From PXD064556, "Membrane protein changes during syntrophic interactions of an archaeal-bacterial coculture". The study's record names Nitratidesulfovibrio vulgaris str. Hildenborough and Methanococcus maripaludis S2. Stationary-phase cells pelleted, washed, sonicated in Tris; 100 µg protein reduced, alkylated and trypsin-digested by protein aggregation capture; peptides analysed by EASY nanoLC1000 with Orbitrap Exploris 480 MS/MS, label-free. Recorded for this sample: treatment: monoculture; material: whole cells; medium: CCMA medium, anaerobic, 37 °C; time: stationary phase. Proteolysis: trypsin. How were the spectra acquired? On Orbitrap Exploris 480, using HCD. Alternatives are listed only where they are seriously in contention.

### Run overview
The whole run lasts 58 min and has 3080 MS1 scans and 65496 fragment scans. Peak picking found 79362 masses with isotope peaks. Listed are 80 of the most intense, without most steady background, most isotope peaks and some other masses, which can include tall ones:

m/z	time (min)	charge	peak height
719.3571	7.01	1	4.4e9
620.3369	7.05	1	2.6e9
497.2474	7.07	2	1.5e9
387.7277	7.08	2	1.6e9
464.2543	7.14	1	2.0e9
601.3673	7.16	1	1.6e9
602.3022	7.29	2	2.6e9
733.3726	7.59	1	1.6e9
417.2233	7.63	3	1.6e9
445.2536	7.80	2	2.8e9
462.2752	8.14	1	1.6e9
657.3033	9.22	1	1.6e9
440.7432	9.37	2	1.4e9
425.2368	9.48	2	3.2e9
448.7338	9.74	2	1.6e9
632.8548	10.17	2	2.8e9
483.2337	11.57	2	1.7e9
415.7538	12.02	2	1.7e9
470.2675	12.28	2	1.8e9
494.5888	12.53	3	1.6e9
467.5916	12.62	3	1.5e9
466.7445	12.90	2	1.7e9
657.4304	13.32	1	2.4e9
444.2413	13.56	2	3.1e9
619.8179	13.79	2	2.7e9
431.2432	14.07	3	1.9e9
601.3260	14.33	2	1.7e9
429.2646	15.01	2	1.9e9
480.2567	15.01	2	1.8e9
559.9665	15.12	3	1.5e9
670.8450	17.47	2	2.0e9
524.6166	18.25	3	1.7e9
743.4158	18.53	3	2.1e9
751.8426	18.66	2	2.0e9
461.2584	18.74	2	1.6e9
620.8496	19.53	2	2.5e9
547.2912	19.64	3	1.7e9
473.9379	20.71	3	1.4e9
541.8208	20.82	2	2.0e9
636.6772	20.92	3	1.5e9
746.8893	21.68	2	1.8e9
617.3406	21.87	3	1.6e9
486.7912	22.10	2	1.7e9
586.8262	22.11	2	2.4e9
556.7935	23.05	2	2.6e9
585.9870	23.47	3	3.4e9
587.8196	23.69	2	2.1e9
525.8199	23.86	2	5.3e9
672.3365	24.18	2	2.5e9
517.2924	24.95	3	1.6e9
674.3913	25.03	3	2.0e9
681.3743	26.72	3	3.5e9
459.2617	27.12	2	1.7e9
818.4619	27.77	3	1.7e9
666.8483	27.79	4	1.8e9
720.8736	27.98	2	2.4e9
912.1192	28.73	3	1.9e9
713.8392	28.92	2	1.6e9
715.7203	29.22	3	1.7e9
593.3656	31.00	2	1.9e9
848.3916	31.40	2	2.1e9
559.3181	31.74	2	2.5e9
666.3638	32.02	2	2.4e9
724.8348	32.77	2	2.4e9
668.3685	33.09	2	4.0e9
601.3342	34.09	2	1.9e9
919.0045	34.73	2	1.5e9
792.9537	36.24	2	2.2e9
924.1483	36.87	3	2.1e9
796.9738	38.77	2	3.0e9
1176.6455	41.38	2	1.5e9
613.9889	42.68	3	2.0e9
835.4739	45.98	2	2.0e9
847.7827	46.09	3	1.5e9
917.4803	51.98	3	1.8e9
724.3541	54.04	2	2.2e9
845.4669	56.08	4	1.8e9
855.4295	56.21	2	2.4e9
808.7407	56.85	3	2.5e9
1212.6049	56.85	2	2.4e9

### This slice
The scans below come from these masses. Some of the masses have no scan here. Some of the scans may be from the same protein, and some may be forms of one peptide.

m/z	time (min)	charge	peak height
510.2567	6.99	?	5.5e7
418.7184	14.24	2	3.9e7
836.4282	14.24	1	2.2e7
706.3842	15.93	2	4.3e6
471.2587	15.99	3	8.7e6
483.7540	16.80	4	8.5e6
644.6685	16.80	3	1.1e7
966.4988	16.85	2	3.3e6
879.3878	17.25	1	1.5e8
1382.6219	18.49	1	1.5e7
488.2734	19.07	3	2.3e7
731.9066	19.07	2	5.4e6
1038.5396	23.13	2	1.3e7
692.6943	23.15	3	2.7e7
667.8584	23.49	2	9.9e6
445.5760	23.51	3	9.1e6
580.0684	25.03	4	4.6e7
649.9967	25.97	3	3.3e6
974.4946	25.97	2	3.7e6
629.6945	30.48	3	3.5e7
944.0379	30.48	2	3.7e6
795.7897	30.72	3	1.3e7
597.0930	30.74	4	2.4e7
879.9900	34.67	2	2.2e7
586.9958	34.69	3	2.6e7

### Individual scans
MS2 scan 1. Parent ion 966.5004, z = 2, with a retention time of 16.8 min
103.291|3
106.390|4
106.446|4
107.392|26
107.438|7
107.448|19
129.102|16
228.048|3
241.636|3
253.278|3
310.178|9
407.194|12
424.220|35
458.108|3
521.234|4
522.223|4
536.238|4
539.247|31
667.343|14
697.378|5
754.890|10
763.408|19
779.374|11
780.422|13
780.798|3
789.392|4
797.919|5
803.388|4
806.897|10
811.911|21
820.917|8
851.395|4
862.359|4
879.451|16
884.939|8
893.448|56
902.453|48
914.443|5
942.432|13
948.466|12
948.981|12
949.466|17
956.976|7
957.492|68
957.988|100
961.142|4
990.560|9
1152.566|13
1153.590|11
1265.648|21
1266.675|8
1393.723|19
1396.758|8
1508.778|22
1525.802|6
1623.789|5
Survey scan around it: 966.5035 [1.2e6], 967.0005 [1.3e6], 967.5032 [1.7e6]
Candidate: KYDESRYPILKDNYK (prob. 99%)
Fragment assignments: 129.102 (y1-H2O), 310.178 (y2), 407.194 (b3), 424.220 (y3), 521.234 (y4-H2O), 522.223 (y4-NH3), 536.238 (b4), 539.247 (y4), 667.343 (y5), 697.378 (b11 2+), 754.890 (b12 2+), 763.408 (y12 2+), 779.374 (b6), 780.422 (y6), 803.388 (b13-NH3 2+), 811.911 (b13 2+), 820.917 (y13 2+), 884.939 (b14-NH3 2+), 893.448 (b14 2+), 902.453 (y14 2+), 914.443 (a7), 942.432 (b7), 957.492 (precursor-H2O 2+), 957.988 (precursor-NH3 2+), 990.560 (y8), 1152.566 (b9), 1265.648 (b10), 1396.758 (y11), 1508.778 (b12), 1525.802 (y12), 1623.789 (y13-NH3)

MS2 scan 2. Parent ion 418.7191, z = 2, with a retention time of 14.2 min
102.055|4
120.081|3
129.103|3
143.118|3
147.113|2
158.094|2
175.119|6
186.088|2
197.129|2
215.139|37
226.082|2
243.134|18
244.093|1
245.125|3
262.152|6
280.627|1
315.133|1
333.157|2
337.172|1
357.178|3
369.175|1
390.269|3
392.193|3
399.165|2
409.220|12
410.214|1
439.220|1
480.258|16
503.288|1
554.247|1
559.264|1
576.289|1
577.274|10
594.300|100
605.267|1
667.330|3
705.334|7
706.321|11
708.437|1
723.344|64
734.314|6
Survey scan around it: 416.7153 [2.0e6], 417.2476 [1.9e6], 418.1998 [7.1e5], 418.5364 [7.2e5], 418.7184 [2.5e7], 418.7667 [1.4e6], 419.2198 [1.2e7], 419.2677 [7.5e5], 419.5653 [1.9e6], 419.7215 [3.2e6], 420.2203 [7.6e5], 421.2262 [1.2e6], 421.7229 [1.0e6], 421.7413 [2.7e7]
Candidate: IENAFSR (prob. 99%)
Fragment assignments: 102.055 (imm. E), 120.081 (imm. F), 158.094 (y1-NH3), 175.119 (y1), 186.088 (NA internal), 215.139 (a2), 226.082 (EN-H2O internal), 243.134 (b2), 244.093 (EN internal), 245.125 (y2-NH3), 262.152 (y2), 315.133 (ENA internal), 333.157 (NAF internal), 357.178 (b3), 392.193 (y3-NH3), 409.220 (y3), 480.258 (y4), 576.289 (y5-H2O), 577.274 (y5-NH3), 594.300 (y5), 705.334 (y6-H2O), 706.321 (y6-NH3), 723.344 (y6)

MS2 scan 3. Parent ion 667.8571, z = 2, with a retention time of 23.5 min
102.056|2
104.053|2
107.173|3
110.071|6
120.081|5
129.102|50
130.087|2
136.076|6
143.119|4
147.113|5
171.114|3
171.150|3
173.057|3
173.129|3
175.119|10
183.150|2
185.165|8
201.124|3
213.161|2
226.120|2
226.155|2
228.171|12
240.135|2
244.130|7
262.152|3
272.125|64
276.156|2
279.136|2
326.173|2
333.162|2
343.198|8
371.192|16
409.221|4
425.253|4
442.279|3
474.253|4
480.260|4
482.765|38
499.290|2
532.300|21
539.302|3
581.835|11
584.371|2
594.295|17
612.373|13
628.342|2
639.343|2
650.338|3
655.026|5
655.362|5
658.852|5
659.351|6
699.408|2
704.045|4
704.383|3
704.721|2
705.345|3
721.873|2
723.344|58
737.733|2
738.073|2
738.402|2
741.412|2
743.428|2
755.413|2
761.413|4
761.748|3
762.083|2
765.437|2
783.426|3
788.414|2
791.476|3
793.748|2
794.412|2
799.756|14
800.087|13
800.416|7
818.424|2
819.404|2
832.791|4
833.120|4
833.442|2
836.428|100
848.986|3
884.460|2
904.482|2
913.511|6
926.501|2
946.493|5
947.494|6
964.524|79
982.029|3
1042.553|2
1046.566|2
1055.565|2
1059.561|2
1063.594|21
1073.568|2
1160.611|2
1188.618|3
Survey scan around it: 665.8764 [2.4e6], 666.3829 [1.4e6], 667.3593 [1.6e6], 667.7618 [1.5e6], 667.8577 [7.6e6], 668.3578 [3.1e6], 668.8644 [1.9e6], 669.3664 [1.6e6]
Compared with scan 2, the neutral mass is about 498.28 Da heavier. The peaks in common include scan 2's y1, y2, y3, y4, y5 and y6. Moved by the same mass: scan 2's b2 to 741.412 (b7 here).
Candidate: GDVVKIENAFSR (prob. 99%)
Fragment assignments: 102.056 (imm. E), 120.081 (imm. F), 173.057 (b2), 175.119 (y1), 228.171 (VK internal), 244.130 (a3), 262.152 (y2), 272.125 (b3), 343.198 (a4), 371.192 (b4), 409.221 (y3), 474.253 (y8-NH3 2+), 480.260 (y4), 482.765 (y8 2+), 499.290 (b5), 532.300 (y9 2+), 581.835 (y10 2+), 594.295 (y5), 612.373 (b6), 639.343 (y11 2+), 658.852 (precursor-H2O 2+), 659.351 (precursor-NH3 2+), 723.344 (y6), 741.412 (b7), 818.424 (y7-H2O), 819.404 (y7-NH3), 836.428 (y7), 926.501 (b9), 947.494 (y8-NH3), 964.524 (y8), 1046.566 (y9-NH3), 1055.565 (b10-H2O), 1063.594 (y9), 1073.568 (b10), 1160.611 (b11)

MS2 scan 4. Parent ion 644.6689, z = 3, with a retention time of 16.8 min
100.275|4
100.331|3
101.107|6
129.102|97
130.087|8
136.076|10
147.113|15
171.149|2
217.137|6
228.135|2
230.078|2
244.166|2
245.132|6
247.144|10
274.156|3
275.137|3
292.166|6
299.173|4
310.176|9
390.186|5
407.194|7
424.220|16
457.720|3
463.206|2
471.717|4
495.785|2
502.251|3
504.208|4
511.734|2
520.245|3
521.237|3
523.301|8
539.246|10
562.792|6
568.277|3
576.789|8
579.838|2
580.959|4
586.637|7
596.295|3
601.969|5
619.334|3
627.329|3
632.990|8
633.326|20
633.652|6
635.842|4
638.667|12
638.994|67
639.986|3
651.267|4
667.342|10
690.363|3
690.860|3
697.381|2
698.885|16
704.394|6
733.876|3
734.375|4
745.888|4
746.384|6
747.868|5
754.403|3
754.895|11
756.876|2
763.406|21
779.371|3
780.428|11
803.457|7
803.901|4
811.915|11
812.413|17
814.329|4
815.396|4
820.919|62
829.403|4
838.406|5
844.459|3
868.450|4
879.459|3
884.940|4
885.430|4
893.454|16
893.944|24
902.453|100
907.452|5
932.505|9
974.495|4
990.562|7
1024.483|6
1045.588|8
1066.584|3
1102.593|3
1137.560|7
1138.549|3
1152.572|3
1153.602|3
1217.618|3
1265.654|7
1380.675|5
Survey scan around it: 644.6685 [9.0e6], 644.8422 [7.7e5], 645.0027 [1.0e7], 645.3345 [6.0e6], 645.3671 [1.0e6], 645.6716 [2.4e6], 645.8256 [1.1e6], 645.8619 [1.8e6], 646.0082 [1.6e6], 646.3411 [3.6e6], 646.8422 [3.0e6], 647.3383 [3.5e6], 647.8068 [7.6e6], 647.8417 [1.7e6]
Same neutral mass as scan 1, in a different charge state and at about the same time. Shared peaks include that scan's y3, y4, y5, y6, y8, y12 2+, y13 2+ and y14 2+.
Candidate: KYDESRYPILKDNYK (prob. 99%)
Fragment assignments: 101.107 (a1), 129.102 (y1-H2O), 130.087 (y1-NH3), 136.076 (imm. Y), 147.113 (y1), 230.078 (DN internal), 274.156 (b2-H2O), 275.137 (b2-NH3), 292.166 (b2), 310.176 (y2), 390.186 (b6 2+), 407.194 (b3), 424.220 (y3), 463.206 (b7-NH3 2+), 471.717 (b7 2+), 495.785 (y8 2+), 511.734 (b8-NH3 2+), 520.245 (b8 2+), 521.237 (y4-H2O), 539.246 (y4), 568.277 (b9-NH3 2+), 576.789 (b9 2+), 601.969 (y14 3+), 633.326 (b10 2+), 638.667 (precursor-H2O 3+), 638.994 (precursor-NH3 3+), 667.342 (y5), 697.381 (b11 2+), 698.885 (y11 2+), 745.888 (b12-H2O 2+), 746.384 (b12-NH3 2+), 754.403 (y12-H2O 2+), 754.895 (b12 2+), 763.406 (y12 2+), 779.371 (b6), 780.428 (y6), 811.915 (b13 2+), 812.413 (y13-NH3 2+), 820.919 (y13 2+), 884.940 (b14-NH3 2+), 893.454 (b14 2+), 893.944 (y14-NH3 2+), 902.453 (y14 2+), 990.562 (y8), 1152.572 (b9), 1265.654 (b10)

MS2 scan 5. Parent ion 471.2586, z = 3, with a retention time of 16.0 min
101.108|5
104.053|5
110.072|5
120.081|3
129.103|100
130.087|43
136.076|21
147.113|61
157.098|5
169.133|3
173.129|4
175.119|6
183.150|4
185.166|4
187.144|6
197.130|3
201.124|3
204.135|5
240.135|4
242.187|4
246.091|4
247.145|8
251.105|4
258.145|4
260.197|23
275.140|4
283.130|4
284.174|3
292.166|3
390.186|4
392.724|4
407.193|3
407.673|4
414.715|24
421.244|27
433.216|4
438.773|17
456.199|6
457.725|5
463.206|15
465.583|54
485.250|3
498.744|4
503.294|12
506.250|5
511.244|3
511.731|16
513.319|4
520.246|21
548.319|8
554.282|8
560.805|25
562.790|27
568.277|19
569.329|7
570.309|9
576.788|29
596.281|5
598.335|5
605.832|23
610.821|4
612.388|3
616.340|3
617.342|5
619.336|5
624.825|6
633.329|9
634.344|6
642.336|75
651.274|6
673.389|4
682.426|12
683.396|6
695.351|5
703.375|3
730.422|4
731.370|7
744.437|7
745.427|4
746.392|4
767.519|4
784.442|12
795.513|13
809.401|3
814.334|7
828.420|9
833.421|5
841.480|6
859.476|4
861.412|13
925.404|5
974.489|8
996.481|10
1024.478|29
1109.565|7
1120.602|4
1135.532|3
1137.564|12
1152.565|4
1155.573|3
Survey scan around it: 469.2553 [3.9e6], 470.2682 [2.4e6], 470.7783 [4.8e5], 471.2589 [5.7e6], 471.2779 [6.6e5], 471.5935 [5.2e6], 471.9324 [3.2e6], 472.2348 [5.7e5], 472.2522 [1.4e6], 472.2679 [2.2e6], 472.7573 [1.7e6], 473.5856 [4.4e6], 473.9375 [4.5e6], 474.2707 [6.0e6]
Against scan 4, the neutral mass is about 520.23 Da lighter. The peaks in common include scan 4's b2, b3, b6 2+, b8 2+, b9, b9 2+, b10 2+ and y1. Shifted by that mass, divided by the ion's charge: scan 4's y6 to 260.197 (y2 here), y11 2+ to 438.773 (y7 2+ here), y12 2+ to 503.294 (y8 2+ here), y13 2+ to 560.805 (y9 2+ here), y14 2+ to 642.336 (y10 2+ here).
Candidate: KYDESRYPILK (prob. 99%)
Fragment assignments: 101.108 (a1), 129.103 (y1-H2O), 130.087 (y1-NH3), 136.076 (imm. Y), 147.113 (y1), 187.144 (y3 2+), 242.187 (y2-H2O), 260.197 (y2), 275.140 (b2-NH3), 292.166 (b2), 390.186 (b6 2+), 407.193 (b3), 438.773 (y7 2+), 463.206 (b7-NH3 2+), 465.583 (precursor-NH3 3+), 503.294 (y8 2+), 511.244 (b8-H2O 2+), 511.731 (b8-NH3 2+), 520.246 (b8 2+), 560.805 (y9 2+), 568.277 (b9-NH3 2+), 576.788 (b9 2+), 633.329 (b10 2+), 642.336 (y10 2+), 925.404 (b7-NH3), 1120.602 (y9), 1152.565 (b9)

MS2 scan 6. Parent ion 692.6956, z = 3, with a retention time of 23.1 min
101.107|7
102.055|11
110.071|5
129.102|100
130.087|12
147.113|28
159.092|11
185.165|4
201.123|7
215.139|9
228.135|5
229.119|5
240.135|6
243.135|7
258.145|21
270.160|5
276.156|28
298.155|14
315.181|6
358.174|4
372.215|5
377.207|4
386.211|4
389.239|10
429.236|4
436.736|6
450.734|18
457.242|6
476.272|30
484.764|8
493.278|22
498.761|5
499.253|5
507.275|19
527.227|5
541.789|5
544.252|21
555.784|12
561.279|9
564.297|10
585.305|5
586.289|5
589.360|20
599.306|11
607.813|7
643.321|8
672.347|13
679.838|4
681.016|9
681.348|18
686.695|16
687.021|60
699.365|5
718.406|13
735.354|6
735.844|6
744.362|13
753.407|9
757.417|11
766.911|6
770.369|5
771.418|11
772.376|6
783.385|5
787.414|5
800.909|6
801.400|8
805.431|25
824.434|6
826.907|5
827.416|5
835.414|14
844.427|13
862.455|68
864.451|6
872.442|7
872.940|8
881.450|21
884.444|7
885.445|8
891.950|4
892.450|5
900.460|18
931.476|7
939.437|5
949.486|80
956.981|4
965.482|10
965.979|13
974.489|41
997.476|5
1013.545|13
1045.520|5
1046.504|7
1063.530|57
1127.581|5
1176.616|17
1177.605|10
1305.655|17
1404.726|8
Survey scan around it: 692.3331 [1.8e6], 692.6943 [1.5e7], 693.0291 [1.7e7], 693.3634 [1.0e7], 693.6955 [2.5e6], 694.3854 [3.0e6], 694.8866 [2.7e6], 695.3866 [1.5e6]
Candidate: KWNDKVELNSGSELSIEK (prob. 99%)
Fragment assignments: 101.107 (a1), 102.055 (imm. E), 129.102 (y1-H2O), 130.087 (y1-NH3), 147.113 (y1), 159.092 (imm. W), 201.123 (LS internal), 215.139 (EL-CO internal), 228.135 (LN internal), 229.119 (VE internal), 243.135 (EL internal), 258.145 (y2-H2O), 276.156 (y2), 298.155 (b2-NH3), 315.181 (b2), 358.174 (NDK internal), 372.215 (y3-NH3), 377.207 (b6-H2O 2+), 386.211 (b6 2+), 389.239 (y3), 450.734 (b7 2+), 457.242 (NDKV internal), 476.272 (y4), 498.761 (b8-NH3 2+), 507.275 (b8 2+), 527.227 (b4-NH3), 544.252 (b4), 555.784 (b9-NH3 2+), 564.297 (b9 2+), 589.360 (y5), 599.306 (b10-NH3 2+), 607.813 (b10 2+), 672.347 (b5), 679.838 (b12 2+), 686.695 (precursor-H2O 3+), 687.021 (precursor-NH3 3+), 718.406 (y6), 735.354 (b13-H2O 2+), 735.844 (b13-NH3 2+), 744.362 (b13 2+), 753.407 (b6-H2O), 766.911 (y14 2+), 771.418 (b6), 787.414 (y7-H2O), 800.909 (b14 2+), 805.431 (y7), 824.434 (y15 2+), 835.414 (b15-H2O 2+), 844.427 (b15 2+), 862.455 (y8), 872.442 (y16-H2O 2+), 872.940 (y16-NH3 2+), 881.450 (y16 2+), 891.950 (b16-H2O 2+), 892.450 (b16-NH3 2+), 900.460 (b7), 931.476 (y9-H2O), 949.486 (y9), 965.482 (b17 2+), 965.979 (y17-NH3 2+), 974.489 (y17 2+), 1013.545 (b8), 1045.520 (y10-H2O), 1046.504 (y10-NH3), 1063.530 (y10), 1127.581 (b9), 1176.616 (y11), 1305.655 (y12), 1404.726 (y13)

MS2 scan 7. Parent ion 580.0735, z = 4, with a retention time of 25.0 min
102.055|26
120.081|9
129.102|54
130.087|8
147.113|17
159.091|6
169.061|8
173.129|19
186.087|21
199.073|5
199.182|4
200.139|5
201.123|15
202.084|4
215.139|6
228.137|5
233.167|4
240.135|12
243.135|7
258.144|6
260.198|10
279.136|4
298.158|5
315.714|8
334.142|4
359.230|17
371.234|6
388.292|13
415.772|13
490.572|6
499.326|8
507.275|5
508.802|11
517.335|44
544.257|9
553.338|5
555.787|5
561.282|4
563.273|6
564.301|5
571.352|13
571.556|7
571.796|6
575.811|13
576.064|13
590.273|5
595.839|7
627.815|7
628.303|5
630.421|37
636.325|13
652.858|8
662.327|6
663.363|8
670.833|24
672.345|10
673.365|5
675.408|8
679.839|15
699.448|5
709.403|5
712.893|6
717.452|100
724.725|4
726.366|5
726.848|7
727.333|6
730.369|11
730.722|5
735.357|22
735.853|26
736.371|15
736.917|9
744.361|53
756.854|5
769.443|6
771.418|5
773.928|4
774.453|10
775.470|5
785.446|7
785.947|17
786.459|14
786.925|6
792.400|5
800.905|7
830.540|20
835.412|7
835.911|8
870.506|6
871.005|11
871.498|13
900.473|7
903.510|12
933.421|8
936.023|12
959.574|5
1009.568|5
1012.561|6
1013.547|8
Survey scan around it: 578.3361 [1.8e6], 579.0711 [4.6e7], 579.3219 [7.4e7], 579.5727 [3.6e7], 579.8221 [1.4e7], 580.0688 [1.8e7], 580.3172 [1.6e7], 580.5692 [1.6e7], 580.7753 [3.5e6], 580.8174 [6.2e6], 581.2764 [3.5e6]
Compared with scan 6, this peptide measures about 241.20 Da heavier. The peaks in common include that scan's b6, b8, b8 2+, b9 2+, b12 2+, b13 2+, b14 2+ and y1.
Candidate: KWNDKVELNSGSELSIEKLK (prob. 90%)
Fragment assignments: 102.055 (imm. E), 129.102 (y1-H2O), 130.087 (y1-NH3), 147.113 (y1), 159.091 (imm. W), 173.129 (LS-CO internal), 200.139 (LN-CO internal), 201.123 (LS internal), 202.084 (NS internal), 215.139 (EL-CO internal), 228.137 (LN internal), 240.135 (EK-H2O internal), 243.135 (EL internal), 258.144 (EK internal), 260.198 (y2), 298.158 (b2-NH3), 315.714 (y5 2+), 359.230 (y6 2+), 388.292 (y3), 415.772 (y7 2+), 499.326 (y4-H2O), 507.275 (b8 2+), 517.335 (y4), 544.257 (b4), 555.787 (b9-NH3 2+), 564.301 (b9 2+), 575.811 (precursor-NH3 4+), 576.064 (precursor-NH3 4+ isotope), 595.839 (y11 2+), 627.815 (b11-NH3 2+), 630.421 (y5), 636.325 (b11 2+), 652.858 (y12 2+), 670.833 (b12-H2O 2+), 672.345 (b5), 679.839 (b12 2+), 699.448 (y6-H2O), 709.403 (y13 2+), 717.452 (y6), 735.357 (b13-H2O 2+), 735.853 (b13-NH3 2+), 744.361 (b13 2+), 771.418 (b6), 773.928 (y14 2+), 792.400 (b14-NH3 2+), 800.905 (b14 2+), 830.540 (y7), 835.412 (b15-H2O 2+), 835.911 (b15-NH3 2+), 936.023 (y17-H2O 2+), 959.574 (y8), 1013.547 (b8)

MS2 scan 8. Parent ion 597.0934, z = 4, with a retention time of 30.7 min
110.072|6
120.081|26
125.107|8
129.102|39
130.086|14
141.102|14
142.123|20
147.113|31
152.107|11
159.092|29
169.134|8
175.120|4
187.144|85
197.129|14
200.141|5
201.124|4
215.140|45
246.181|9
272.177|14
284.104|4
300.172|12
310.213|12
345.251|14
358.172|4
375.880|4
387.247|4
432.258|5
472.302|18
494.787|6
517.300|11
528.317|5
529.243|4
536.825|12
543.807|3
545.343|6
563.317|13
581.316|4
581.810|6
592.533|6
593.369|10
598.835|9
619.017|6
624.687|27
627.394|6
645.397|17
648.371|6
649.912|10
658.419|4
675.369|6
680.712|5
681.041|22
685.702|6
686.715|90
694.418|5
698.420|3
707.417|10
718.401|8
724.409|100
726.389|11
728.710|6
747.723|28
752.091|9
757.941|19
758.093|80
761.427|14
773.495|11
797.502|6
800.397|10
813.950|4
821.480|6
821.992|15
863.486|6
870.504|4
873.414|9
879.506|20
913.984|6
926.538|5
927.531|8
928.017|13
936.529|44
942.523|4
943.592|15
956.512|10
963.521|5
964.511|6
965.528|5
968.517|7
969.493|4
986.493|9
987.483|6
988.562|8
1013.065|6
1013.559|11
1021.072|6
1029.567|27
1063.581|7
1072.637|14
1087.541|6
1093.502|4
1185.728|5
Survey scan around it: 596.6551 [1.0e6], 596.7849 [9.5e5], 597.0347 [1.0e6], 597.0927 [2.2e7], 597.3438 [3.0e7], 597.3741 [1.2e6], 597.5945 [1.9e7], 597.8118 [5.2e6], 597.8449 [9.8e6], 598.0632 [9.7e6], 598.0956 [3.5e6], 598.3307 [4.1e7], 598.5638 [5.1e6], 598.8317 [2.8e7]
Candidate: LTLWNDKTDLIEGLKKGDVVK (prob. 99%)
Fragment assignments: 129.102 (y1-H2O), 130.086 (y1-NH3), 147.113 (y1), 159.092 (imm. W), 187.144 (a2), 197.129 (b2-H2O), 215.140 (b2), 246.181 (y2), 272.177 (LW-CO internal), 300.172 (LW internal), 310.213 (b3-H2O), 345.251 (y3), 358.172 (NDK internal), 387.247 (y7 2+), 472.302 (y9 2+), 517.300 (y5), 528.317 (y10-NH3 2+), 529.243 (LWND internal), 536.825 (y10 2+), 593.369 (y11 2+), 624.687 (y17 3+), 627.394 (y6-H2O), 645.397 (y6), 649.912 (y12 2+), 681.041 (b18 3+), 686.715 (y18 3+), 698.420 (y13-H2O 2+), 707.417 (y13 2+), 724.409 (y19 3+), 757.941 (y14 2+), 758.093 (y20 3+), 773.495 (y7), 821.992 (y15 2+), 870.504 (y16-H2O 2+), 879.506 (y16 2+), 927.531 (y17-H2O 2+), 928.017 (y17-NH3 2+), 936.529 (y17 2+), 943.592 (y9), 1029.567 (y18 2+), 1072.637 (y10), 1087.541 (b9), 1185.728 (y11)

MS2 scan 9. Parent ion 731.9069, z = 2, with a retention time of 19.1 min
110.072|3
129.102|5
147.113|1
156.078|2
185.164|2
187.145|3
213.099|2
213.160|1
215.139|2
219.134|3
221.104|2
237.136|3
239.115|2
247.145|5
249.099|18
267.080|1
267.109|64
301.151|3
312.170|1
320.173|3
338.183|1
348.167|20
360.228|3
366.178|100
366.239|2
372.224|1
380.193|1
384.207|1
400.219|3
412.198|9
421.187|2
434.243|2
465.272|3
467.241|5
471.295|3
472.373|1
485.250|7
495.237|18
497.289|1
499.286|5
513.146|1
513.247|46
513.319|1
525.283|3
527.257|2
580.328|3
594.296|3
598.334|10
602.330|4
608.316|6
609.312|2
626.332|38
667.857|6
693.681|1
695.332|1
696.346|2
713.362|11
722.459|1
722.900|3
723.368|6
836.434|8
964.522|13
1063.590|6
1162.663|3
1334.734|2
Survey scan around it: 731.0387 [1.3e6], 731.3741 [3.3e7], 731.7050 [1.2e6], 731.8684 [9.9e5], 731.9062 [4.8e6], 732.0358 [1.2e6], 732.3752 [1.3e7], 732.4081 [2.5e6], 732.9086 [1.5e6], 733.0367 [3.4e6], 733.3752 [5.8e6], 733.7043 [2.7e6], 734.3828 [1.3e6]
Relative to scan 3, the neutral mass is about 128.10 Da heavier. Shared peaks include scan 3's y5, y7, y8 and y9. Moved by the same mass: that scan's b2 to 301.151 (b3 here), b3 to 400.219 (b4 here), b4 to 499.286 (b5 here).
Candidate: KGDVVKIENAFSR (prob. 90%)
Fragment assignments: 301.151 (b3), 372.224 (a4), 400.219 (b4), 471.295 (a5), 499.286 (b5), 594.296 (y5), 667.857 (y12 2+), 722.459 (b7-H2O), 722.900 (precursor-H2O 2+), 836.434 (y7), 964.522 (y8), 1063.590 (y9), 1162.663 (y10)

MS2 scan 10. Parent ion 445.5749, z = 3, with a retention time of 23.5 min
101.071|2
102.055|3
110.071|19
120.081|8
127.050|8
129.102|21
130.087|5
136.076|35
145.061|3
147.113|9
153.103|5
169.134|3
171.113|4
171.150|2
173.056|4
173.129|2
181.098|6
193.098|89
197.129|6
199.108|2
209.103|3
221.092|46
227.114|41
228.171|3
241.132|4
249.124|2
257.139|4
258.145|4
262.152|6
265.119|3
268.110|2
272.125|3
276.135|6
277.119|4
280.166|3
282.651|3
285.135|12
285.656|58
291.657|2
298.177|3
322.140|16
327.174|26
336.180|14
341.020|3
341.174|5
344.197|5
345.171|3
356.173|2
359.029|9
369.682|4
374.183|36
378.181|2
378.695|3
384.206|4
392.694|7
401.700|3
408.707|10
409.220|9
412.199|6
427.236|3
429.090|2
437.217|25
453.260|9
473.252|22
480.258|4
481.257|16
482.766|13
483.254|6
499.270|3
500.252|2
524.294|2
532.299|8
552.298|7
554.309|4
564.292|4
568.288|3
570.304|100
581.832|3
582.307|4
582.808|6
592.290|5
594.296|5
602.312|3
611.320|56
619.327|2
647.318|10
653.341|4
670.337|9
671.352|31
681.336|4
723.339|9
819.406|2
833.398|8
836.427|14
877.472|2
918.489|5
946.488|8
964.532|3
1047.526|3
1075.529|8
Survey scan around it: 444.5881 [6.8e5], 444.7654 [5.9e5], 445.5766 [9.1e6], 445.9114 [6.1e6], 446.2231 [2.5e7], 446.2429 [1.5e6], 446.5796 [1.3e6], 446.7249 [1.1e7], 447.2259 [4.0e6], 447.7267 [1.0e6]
The same neutral mass as scan 3, at another charge and at about the same time. Recurring here: that scan's y4, y5, y6, y7, y8, y8 2+, y9 2+ and y10 2+.
Candidate: GDVVKIENAFSR (prob. 90%)
Fragment assignments: 102.055 (imm. E), 120.081 (imm. F), 145.061 (a2), 173.056 (b2), 262.152 (y2), 272.125 (b3), 298.177 (b6-NH3 2+), 409.220 (y3), 480.258 (y4), 482.766 (y8 2+), 532.299 (y9 2+), 581.832 (y10 2+), 594.296 (y5), 723.339 (y6), 819.406 (y7-NH3), 836.427 (y7), 964.532 (y8)

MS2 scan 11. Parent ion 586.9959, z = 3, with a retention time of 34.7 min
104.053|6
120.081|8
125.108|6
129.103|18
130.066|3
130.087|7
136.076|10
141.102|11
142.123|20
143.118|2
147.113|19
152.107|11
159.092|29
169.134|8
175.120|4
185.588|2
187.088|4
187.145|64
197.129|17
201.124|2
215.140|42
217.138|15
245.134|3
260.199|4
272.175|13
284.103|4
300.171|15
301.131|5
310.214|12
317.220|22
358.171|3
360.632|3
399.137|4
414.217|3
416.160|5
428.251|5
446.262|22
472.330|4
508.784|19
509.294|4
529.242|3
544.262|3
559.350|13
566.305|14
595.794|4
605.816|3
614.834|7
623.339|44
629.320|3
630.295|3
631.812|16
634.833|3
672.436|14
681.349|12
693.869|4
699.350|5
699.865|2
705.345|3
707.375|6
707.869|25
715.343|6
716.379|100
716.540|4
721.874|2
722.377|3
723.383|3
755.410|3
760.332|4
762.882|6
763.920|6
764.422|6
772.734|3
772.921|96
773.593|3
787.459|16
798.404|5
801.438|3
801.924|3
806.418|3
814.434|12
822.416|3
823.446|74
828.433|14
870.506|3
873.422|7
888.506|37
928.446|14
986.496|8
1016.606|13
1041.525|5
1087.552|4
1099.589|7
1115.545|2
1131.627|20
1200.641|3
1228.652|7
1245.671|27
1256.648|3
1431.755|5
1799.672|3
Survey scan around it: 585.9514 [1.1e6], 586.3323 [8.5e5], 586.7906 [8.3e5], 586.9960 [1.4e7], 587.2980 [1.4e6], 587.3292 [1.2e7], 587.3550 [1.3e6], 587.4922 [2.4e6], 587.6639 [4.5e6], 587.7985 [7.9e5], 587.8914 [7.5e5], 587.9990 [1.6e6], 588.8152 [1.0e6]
Against scan 8, the neutral mass is about 626.38 Da lighter. Recurring here: scan 8's b2, b9 and y1. Shifted by that mass, divided by the ion's charge: that scan's y9 to 317.220 (y3 here), y10 to 446.262 (y4 here), y11 to 559.350 (y5 here), y17 2+ to 623.339 (y11 2+ here), y18 2+ to 716.379 (y12 2+ here).
Candidate: LTLWNDKTDLIEGLK (prob. 99%)
Fragment assignments: 129.103 (y1-H2O), 130.087 (y1-NH3), 147.113 (y1), 159.092 (imm. W), 187.145 (a2), 197.129 (b2-H2O), 215.140 (b2), 260.199 (y2), 272.175 (LW-CO internal), 300.171 (LW internal), 301.131 (WN internal), 310.214 (b3-H2O), 317.220 (y3), 358.171 (NDK internal), 414.217 (LWN internal), 416.160 (WND internal), 428.251 (y4-H2O), 446.262 (y4), 529.242 (LWND internal), 559.350 (y5), 614.834 (y11-NH3 2+), 623.339 (y11 2+), 672.436 (y6), 707.375 (y12-H2O 2+), 707.869 (y12-NH3 2+), 716.379 (y12 2+), 721.874 (b12 2+), 722.377 (b12 2+ isotope), 763.920 (y13-H2O 2+), 764.422 (y13-H2O 2+ isotope), 772.921 (y13 2+), 787.459 (y7), 814.434 (y14-H2O 2+), 823.446 (y14 2+), 888.506 (y8), 1016.606 (y9), 1087.552 (b9), 1131.627 (y10), 1200.641 (b10), 1228.652 (y11-NH3), 1245.671 (y11), 1431.755 (y12)

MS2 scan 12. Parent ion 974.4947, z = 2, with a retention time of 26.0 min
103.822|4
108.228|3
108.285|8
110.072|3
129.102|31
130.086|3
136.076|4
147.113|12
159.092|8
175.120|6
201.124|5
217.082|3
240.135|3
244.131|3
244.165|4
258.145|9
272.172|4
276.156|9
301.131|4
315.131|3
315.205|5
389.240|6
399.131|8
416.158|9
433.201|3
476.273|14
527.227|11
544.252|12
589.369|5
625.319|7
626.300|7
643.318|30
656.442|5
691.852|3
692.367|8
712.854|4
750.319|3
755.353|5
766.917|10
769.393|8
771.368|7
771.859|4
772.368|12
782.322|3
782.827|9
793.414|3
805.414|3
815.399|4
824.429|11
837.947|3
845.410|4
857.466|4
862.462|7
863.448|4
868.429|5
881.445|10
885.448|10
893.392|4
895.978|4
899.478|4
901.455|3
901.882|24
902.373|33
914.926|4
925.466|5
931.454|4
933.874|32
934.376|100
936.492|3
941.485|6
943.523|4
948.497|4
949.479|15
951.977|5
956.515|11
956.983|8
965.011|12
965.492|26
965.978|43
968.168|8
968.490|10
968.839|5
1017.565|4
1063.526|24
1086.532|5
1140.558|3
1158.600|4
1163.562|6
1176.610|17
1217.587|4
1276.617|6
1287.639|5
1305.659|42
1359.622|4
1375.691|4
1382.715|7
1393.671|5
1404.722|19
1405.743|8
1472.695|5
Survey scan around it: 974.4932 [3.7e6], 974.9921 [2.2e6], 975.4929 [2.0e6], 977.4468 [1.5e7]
Relative to scan 6, this peptide measures about 128.09 Da lighter. Shared peaks include that scan's y9, y10, y11, y12, y13, y14 2+, y15 2+ and y16 2+. Moved by the same mass: that scan's b4 to 416.158 (b3 here), b5 to 544.252 (b4 here), b6 to 643.318 (b5 here), b7 to 772.368 (b6 here), b8 to 885.448 (b7 here).
Candidate: WNDKVELNSGSELSIEK (prob. 99%)
Fragment assignments: 129.102 (y1-H2O), 130.086 (y1-NH3), 147.113 (y1), 159.092 (imm. W), 201.124 (LS internal), 217.082 (SE internal), 244.131 (DK internal), 258.145 (y2-H2O), 276.156 (y2), 301.131 (b2), 389.240 (y3), 399.131 (b3-NH3), 416.158 (b3), 476.273 (y4), 527.227 (b4-NH3), 544.252 (b4), 625.319 (b5-H2O), 626.300 (b5-NH3), 643.318 (b5), 766.917 (y14 2+), 771.368 (b14-H2O 2+), 771.859 (b14-NH3 2+), 772.368 (b6), 824.429 (y15 2+), 862.462 (y8), 868.429 (b7-NH3), 881.445 (y16 2+), 885.448 (b7), 949.479 (y9), 965.492 (precursor-H2O 2+), 965.978 (precursor-NH3 2+), 1063.526 (y10), 1086.532 (b9), 1158.600 (y11-H2O), 1176.610 (y11), 1287.639 (y12-H2O), 1305.659 (y12), 1359.622 (b12), 1404.722 (y13), 1472.695 (b13)

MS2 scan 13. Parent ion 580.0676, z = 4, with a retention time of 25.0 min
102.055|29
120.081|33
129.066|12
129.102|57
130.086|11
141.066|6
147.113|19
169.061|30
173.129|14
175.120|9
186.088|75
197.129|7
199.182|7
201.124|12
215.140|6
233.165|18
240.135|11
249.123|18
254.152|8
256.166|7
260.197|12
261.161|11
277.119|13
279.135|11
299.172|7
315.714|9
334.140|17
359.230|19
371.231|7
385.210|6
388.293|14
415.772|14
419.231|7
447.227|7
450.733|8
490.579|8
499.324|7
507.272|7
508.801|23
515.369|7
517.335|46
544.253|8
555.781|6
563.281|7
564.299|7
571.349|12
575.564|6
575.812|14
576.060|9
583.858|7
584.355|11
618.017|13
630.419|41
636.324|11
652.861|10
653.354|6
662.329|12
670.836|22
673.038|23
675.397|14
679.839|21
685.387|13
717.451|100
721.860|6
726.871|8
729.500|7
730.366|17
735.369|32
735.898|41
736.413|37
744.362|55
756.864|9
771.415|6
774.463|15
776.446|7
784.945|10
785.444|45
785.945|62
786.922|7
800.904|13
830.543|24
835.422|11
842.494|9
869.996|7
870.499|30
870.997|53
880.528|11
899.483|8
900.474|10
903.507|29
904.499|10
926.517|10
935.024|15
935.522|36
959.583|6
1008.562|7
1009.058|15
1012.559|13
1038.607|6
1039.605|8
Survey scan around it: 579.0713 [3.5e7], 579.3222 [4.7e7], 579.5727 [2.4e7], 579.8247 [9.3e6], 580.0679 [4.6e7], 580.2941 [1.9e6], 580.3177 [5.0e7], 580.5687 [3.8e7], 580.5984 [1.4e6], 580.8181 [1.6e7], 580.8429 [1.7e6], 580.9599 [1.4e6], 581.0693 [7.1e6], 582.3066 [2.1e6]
Same precursor as scan 7 and at about the same time. The peaks in common include scan 7's y5, y5 2+, y6, y6 2+, y7, y7 2+, y8 and y12 2+.
Candidate: KWNDKVELNSGSELSIEKLK (prob. 99%)
Fragment assignments: 102.055 (imm. E), 129.102 (y1-H2O), 130.086 (y1-NH3), 147.113 (y1), 260.197 (y2), 315.714 (y5 2+), 359.230 (y6 2+), 371.231 (IEK internal), 388.293 (y3), 415.772 (y7 2+), 450.733 (b7 2+), 499.324 (y4-H2O), 507.272 (b8 2+), 517.335 (y4), 544.253 (b4), 555.781 (b9-NH3 2+), 563.281 (b15 3+), 564.299 (b9 2+), 575.564 (precursor-H2O 4+), 575.812 (precursor-NH3 4+), 576.060 (precursor-NH3 4+ isotope), 630.419 (y5), 636.324 (b11 2+), 652.861 (y12 2+), 670.836 (b12-H2O 2+), 679.839 (b12 2+), 717.451 (y6), 744.362 (b13 2+), 771.415 (b6), 800.904 (b14 2+), 830.543 (y7), 835.422 (b15-H2O 2+), 959.583 (y8)
Probably co-isolated: GQIFEGIVTSDKGHDTIVIKR/4 at m/z 579.07, with 175.120 (y1), 186.088 (b2), 299.172 (b3), 515.369 (y4), 729.500 (y6), 1038.607 (y9)

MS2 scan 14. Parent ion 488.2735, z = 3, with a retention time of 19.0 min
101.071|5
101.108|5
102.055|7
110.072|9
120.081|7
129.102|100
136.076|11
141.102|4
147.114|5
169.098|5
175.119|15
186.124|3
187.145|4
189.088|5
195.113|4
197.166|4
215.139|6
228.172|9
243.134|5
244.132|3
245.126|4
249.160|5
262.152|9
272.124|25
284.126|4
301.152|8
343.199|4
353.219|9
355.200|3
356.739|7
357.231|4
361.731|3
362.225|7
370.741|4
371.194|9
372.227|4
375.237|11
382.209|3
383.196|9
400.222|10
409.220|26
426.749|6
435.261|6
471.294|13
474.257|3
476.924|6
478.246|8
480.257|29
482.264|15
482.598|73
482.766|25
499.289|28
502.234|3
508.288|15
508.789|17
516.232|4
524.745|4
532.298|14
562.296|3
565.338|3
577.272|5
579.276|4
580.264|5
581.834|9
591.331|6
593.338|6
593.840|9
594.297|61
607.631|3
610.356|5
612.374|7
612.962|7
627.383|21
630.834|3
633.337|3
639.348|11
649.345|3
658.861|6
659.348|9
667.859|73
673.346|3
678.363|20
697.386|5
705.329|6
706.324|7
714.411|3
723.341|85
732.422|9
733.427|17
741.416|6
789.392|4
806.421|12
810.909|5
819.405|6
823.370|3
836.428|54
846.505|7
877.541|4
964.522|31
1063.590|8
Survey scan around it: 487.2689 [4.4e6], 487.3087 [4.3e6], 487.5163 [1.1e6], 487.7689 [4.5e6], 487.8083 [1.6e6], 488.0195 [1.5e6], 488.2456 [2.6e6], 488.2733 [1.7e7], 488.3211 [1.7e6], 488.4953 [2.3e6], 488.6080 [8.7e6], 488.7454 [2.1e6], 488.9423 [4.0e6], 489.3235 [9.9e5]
The same neutral mass as scan 9, in a different charge state and at about the same time. Recurring here: that scan's b3, b4, b5, y5, y7, y8, y9 and y12 2+.
Candidate: KGDVVKIENAFSR (prob. 99%)
Fragment assignments: 101.108 (a1), 102.055 (imm. E), 120.081 (imm. F), 169.098 (b2-NH3), 175.119 (y1), 186.124 (b2), 215.139 (IE-CO internal), 228.172 (VK internal), 243.134 (IE internal), 245.126 (y2-NH3), 262.152 (y2), 272.124 (GDV internal), 284.126 (b3-NH3), 301.152 (b3), 361.731 (b7-H2O 2+), 362.225 (b7-NH3 2+), 370.741 (b7 2+), 371.194 (GDVV internal), 372.227 (a4), 382.209 (b4-H2O), 383.196 (b4-NH3), 400.222 (b4), 409.220 (y3), 426.749 (b8-NH3 2+), 435.261 (b8 2+), 471.294 (a5), 474.257 (y8-NH3 2+), 480.257 (y4), 482.264 (precursor-H2O 3+), 482.598 (precursor-NH3 3+), 482.766 (y8 2+), 499.289 (b5), 532.298 (y9 2+), 577.272 (y5-NH3), 581.834 (y10 2+), 594.297 (y5), 610.356 (b6-NH3), 627.383 (b6), 630.834 (y11-NH3 2+), 639.348 (y11 2+), 658.861 (y12-H2O 2+), 659.348 (y12-NH3 2+), 667.859 (y12 2+), 705.329 (y6-H2O), 706.324 (y6-NH3), 723.341 (y6), 819.405 (y7-NH3), 836.428 (y7), 964.522 (y8), 1063.590 (y9)

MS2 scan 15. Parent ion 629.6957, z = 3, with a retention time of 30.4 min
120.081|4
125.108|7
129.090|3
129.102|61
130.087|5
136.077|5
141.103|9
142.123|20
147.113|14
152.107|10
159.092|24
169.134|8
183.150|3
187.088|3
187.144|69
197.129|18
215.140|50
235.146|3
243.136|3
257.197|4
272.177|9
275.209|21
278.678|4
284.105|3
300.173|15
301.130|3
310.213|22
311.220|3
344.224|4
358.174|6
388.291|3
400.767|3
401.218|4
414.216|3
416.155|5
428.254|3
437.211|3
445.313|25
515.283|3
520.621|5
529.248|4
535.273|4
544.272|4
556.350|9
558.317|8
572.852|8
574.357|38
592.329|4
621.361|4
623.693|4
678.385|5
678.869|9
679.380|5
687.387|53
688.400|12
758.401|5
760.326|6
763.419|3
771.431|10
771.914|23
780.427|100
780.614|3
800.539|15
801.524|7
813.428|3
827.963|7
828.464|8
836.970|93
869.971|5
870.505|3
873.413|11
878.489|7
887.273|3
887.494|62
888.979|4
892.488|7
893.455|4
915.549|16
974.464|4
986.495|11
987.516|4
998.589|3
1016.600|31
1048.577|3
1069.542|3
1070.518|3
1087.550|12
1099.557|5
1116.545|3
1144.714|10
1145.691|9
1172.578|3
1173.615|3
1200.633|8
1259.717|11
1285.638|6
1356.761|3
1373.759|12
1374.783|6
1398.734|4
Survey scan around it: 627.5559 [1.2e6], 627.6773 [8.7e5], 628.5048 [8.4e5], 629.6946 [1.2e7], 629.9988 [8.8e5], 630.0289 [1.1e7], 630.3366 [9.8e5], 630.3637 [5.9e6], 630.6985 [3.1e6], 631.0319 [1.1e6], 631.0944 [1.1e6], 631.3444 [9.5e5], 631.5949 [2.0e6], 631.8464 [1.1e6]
Compared with scan 11, this peptide measures about 128.10 Da heavier. Recurring here: that scan's b2, b9, b10 and y1. Shifted by that mass: scan 11's y2 to 388.291 (y3 here), y3 to 445.313 (y4 here), y4 to 574.357 (y5 here), y7 to 915.549 (y8 here), y8 to 1016.600 (y9 here).
Candidate: LTLWNDKTDLIEGLKK (prob. 99%)
Fragment assignments: 129.102 (y1-H2O), 130.087 (y1-NH3), 147.113 (y1), 159.092 (imm. W), 187.144 (a2), 197.129 (b2-H2O), 215.140 (b2), 243.136 (IE internal), 257.197 (y2-H2O), 272.177 (LW-CO internal), 275.209 (y2), 278.678 (y5-H2O 2+), 300.173 (LW internal), 301.130 (WN internal), 310.213 (b3-H2O), 344.224 (y6 2+), 358.174 (NDK internal), 388.291 (y3), 400.767 (y7 2+), 401.218 (TLW internal), 414.216 (LWN internal), 416.155 (WND internal), 428.254 (EGLK internal), 445.313 (y4), 520.621 (y13 3+), 535.273 (b9-H2O 2+), 544.272 (b9 2+), 556.350 (y5-H2O), 558.317 (y14 3+), 572.852 (y10 2+), 574.357 (y5), 621.361 (y11-H2O 2+), 623.693 (precursor-H2O 3+), 678.385 (y12-H2O 2+), 678.869 (y12-NH3 2+), 687.387 (y12 2+), 771.431 (y13-H2O 2+), 771.914 (y13-NH3 2+), 780.427 (y13 2+), 827.963 (y14-H2O 2+), 828.464 (y14-NH3 2+), 836.970 (y14 2+), 878.489 (y15-H2O 2+), 887.494 (y15 2+), 915.549 (y8), 998.589 (y9-H2O), 1016.600 (y9), 1069.542 (b9-H2O), 1070.518 (b9-NH3), 1087.550 (b9), 1200.633 (b10), 1259.717 (y11), 1373.759 (y12)

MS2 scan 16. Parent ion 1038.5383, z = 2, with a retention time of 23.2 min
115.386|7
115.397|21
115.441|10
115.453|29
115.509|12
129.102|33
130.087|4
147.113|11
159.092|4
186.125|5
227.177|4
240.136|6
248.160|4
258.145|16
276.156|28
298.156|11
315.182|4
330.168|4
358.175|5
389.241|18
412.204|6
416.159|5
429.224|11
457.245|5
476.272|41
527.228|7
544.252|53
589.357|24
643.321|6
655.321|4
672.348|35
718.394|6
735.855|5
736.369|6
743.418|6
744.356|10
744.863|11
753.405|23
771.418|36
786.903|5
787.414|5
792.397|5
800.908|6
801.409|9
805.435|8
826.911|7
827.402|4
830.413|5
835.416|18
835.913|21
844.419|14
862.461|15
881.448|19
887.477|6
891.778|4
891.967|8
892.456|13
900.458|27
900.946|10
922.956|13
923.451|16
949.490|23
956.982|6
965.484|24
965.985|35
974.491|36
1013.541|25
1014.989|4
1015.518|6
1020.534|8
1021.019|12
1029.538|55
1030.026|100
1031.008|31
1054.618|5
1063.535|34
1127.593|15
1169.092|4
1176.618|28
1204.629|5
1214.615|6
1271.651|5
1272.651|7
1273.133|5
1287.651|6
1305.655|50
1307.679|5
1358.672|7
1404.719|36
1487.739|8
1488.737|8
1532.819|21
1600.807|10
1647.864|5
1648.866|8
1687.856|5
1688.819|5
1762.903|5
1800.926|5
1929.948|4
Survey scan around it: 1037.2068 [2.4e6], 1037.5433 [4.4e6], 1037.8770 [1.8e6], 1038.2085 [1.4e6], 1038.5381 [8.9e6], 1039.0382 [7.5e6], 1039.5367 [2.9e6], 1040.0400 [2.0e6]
The same neutral mass as scan 6, at another charge and at about the same time. The peaks in common include scan 6's y8, y9, y10, y11, y12, y13, y16 2+ and y17 2+.
Candidate: KWNDKVELNSGSELSIEK (prob. 99%)
Fragment assignments: 129.102 (y1-H2O), 130.087 (y1-NH3), 147.113 (y1), 159.092 (imm. W), 258.145 (y2-H2O), 276.156 (y2), 298.156 (b2-NH3), 315.182 (b2), 330.168 (SEL internal), 358.175 (NDK internal), 389.241 (y3), 412.204 (b3-NH3), 416.159 (WND internal), 429.224 (b3), 457.245 (NDKV internal), 476.272 (y4), 527.228 (b4-NH3), 544.252 (b4), 589.357 (y5), 655.321 (b5-NH3), 672.348 (b5), 718.394 (y6), 735.855 (b13-NH3 2+), 743.418 (a6), 744.356 (b13 2+), 744.863 (b13 2+ isotope), 753.405 (b6-H2O), 771.418 (b6), 787.414 (y7-H2O), 792.397 (b14-NH3 2+), 800.908 (b14 2+), 801.409 (b14 2+ isotope), 805.435 (y7), 835.416 (b15-H2O 2+), 835.913 (b15-NH3 2+), 844.419 (b15 2+), 862.461 (y8), 881.448 (y16 2+), 891.967 (b16-H2O 2+), 892.456 (b16-NH3 2+), 900.458 (b7), 900.946 (b16 2+), 949.490 (y9), 956.982 (b17-NH3 2+), 965.484 (b17 2+), 965.985 (y17-NH3 2+), 974.491 (y17 2+), 1013.541 (b8), 1029.538 (precursor-H2O 2+), 1030.026 (precursor-NH3 2+), 1063.535 (y10), 1127.593 (b9), 1176.618 (y11), 1214.615 (b10), 1271.651 (b11), 1272.651 (b11 isotope), 1287.651 (y12-H2O), 1305.655 (y12), 1358.672 (b12), 1404.719 (y13), 1487.739 (b13), 1488.737 (b13 isotope), 1532.819 (y14), 1600.807 (b14), 1647.864 (y15), 1648.866 (y15 isotope), 1687.856 (b15), 1800.926 (b16), 1929.948 (b17)

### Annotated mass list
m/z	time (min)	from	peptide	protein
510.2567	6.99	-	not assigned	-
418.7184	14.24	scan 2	IENAFSR	rpa
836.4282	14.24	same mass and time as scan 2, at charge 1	IENAFSR	rpa
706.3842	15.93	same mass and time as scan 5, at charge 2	KYDESRYPILK	rpa
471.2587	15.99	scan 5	KYDESRYPILK	rpa
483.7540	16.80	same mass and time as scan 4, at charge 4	KYDESRYPILKDNYK	rpa
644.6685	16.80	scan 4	KYDESRYPILKDNYK	rpa
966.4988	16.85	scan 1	KYDESRYPILKDNYK	rpa
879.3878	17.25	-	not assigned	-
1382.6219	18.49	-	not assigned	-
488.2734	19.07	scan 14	KGDVVKIENAFSR	rpa
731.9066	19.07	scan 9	KGDVVKIENAFSR	rpa
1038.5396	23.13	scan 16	KWNDKVELNSGSELSIEK	rpa
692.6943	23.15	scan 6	KWNDKVELNSGSELSIEK	rpa
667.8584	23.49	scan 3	GDVVKIENAFSR	rpa
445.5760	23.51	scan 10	GDVVKIENAFSR	rpa
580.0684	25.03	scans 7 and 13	KWNDKVELNSGSELSIEKLK	rpa
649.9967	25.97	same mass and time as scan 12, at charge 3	WNDKVELNSGSELSIEK	rpa
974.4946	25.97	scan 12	WNDKVELNSGSELSIEK	rpa
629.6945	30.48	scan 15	LTLWNDKTDLIEGLKK	rpa
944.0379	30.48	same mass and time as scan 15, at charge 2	LTLWNDKTDLIEGLKK	rpa
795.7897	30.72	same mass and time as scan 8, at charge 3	LTLWNDKTDLIEGLKKGDVVK	rpa
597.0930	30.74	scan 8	LTLWNDKTDLIEGLKKGDVVK	rpa
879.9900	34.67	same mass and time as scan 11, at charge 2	LTLWNDKTDLIEGLK	rpa
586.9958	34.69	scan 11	LTLWNDKTDLIEGLK	rpa

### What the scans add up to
- Scans 1, 2, 3, 4, 5, 6, 7, 8, 9, 10, 11, 12, 13, 14, 15 and 16: 11 peptides of Replication protein A (rpa, Q6LYF9). These scans cover residues 113-175 of its 642 residues.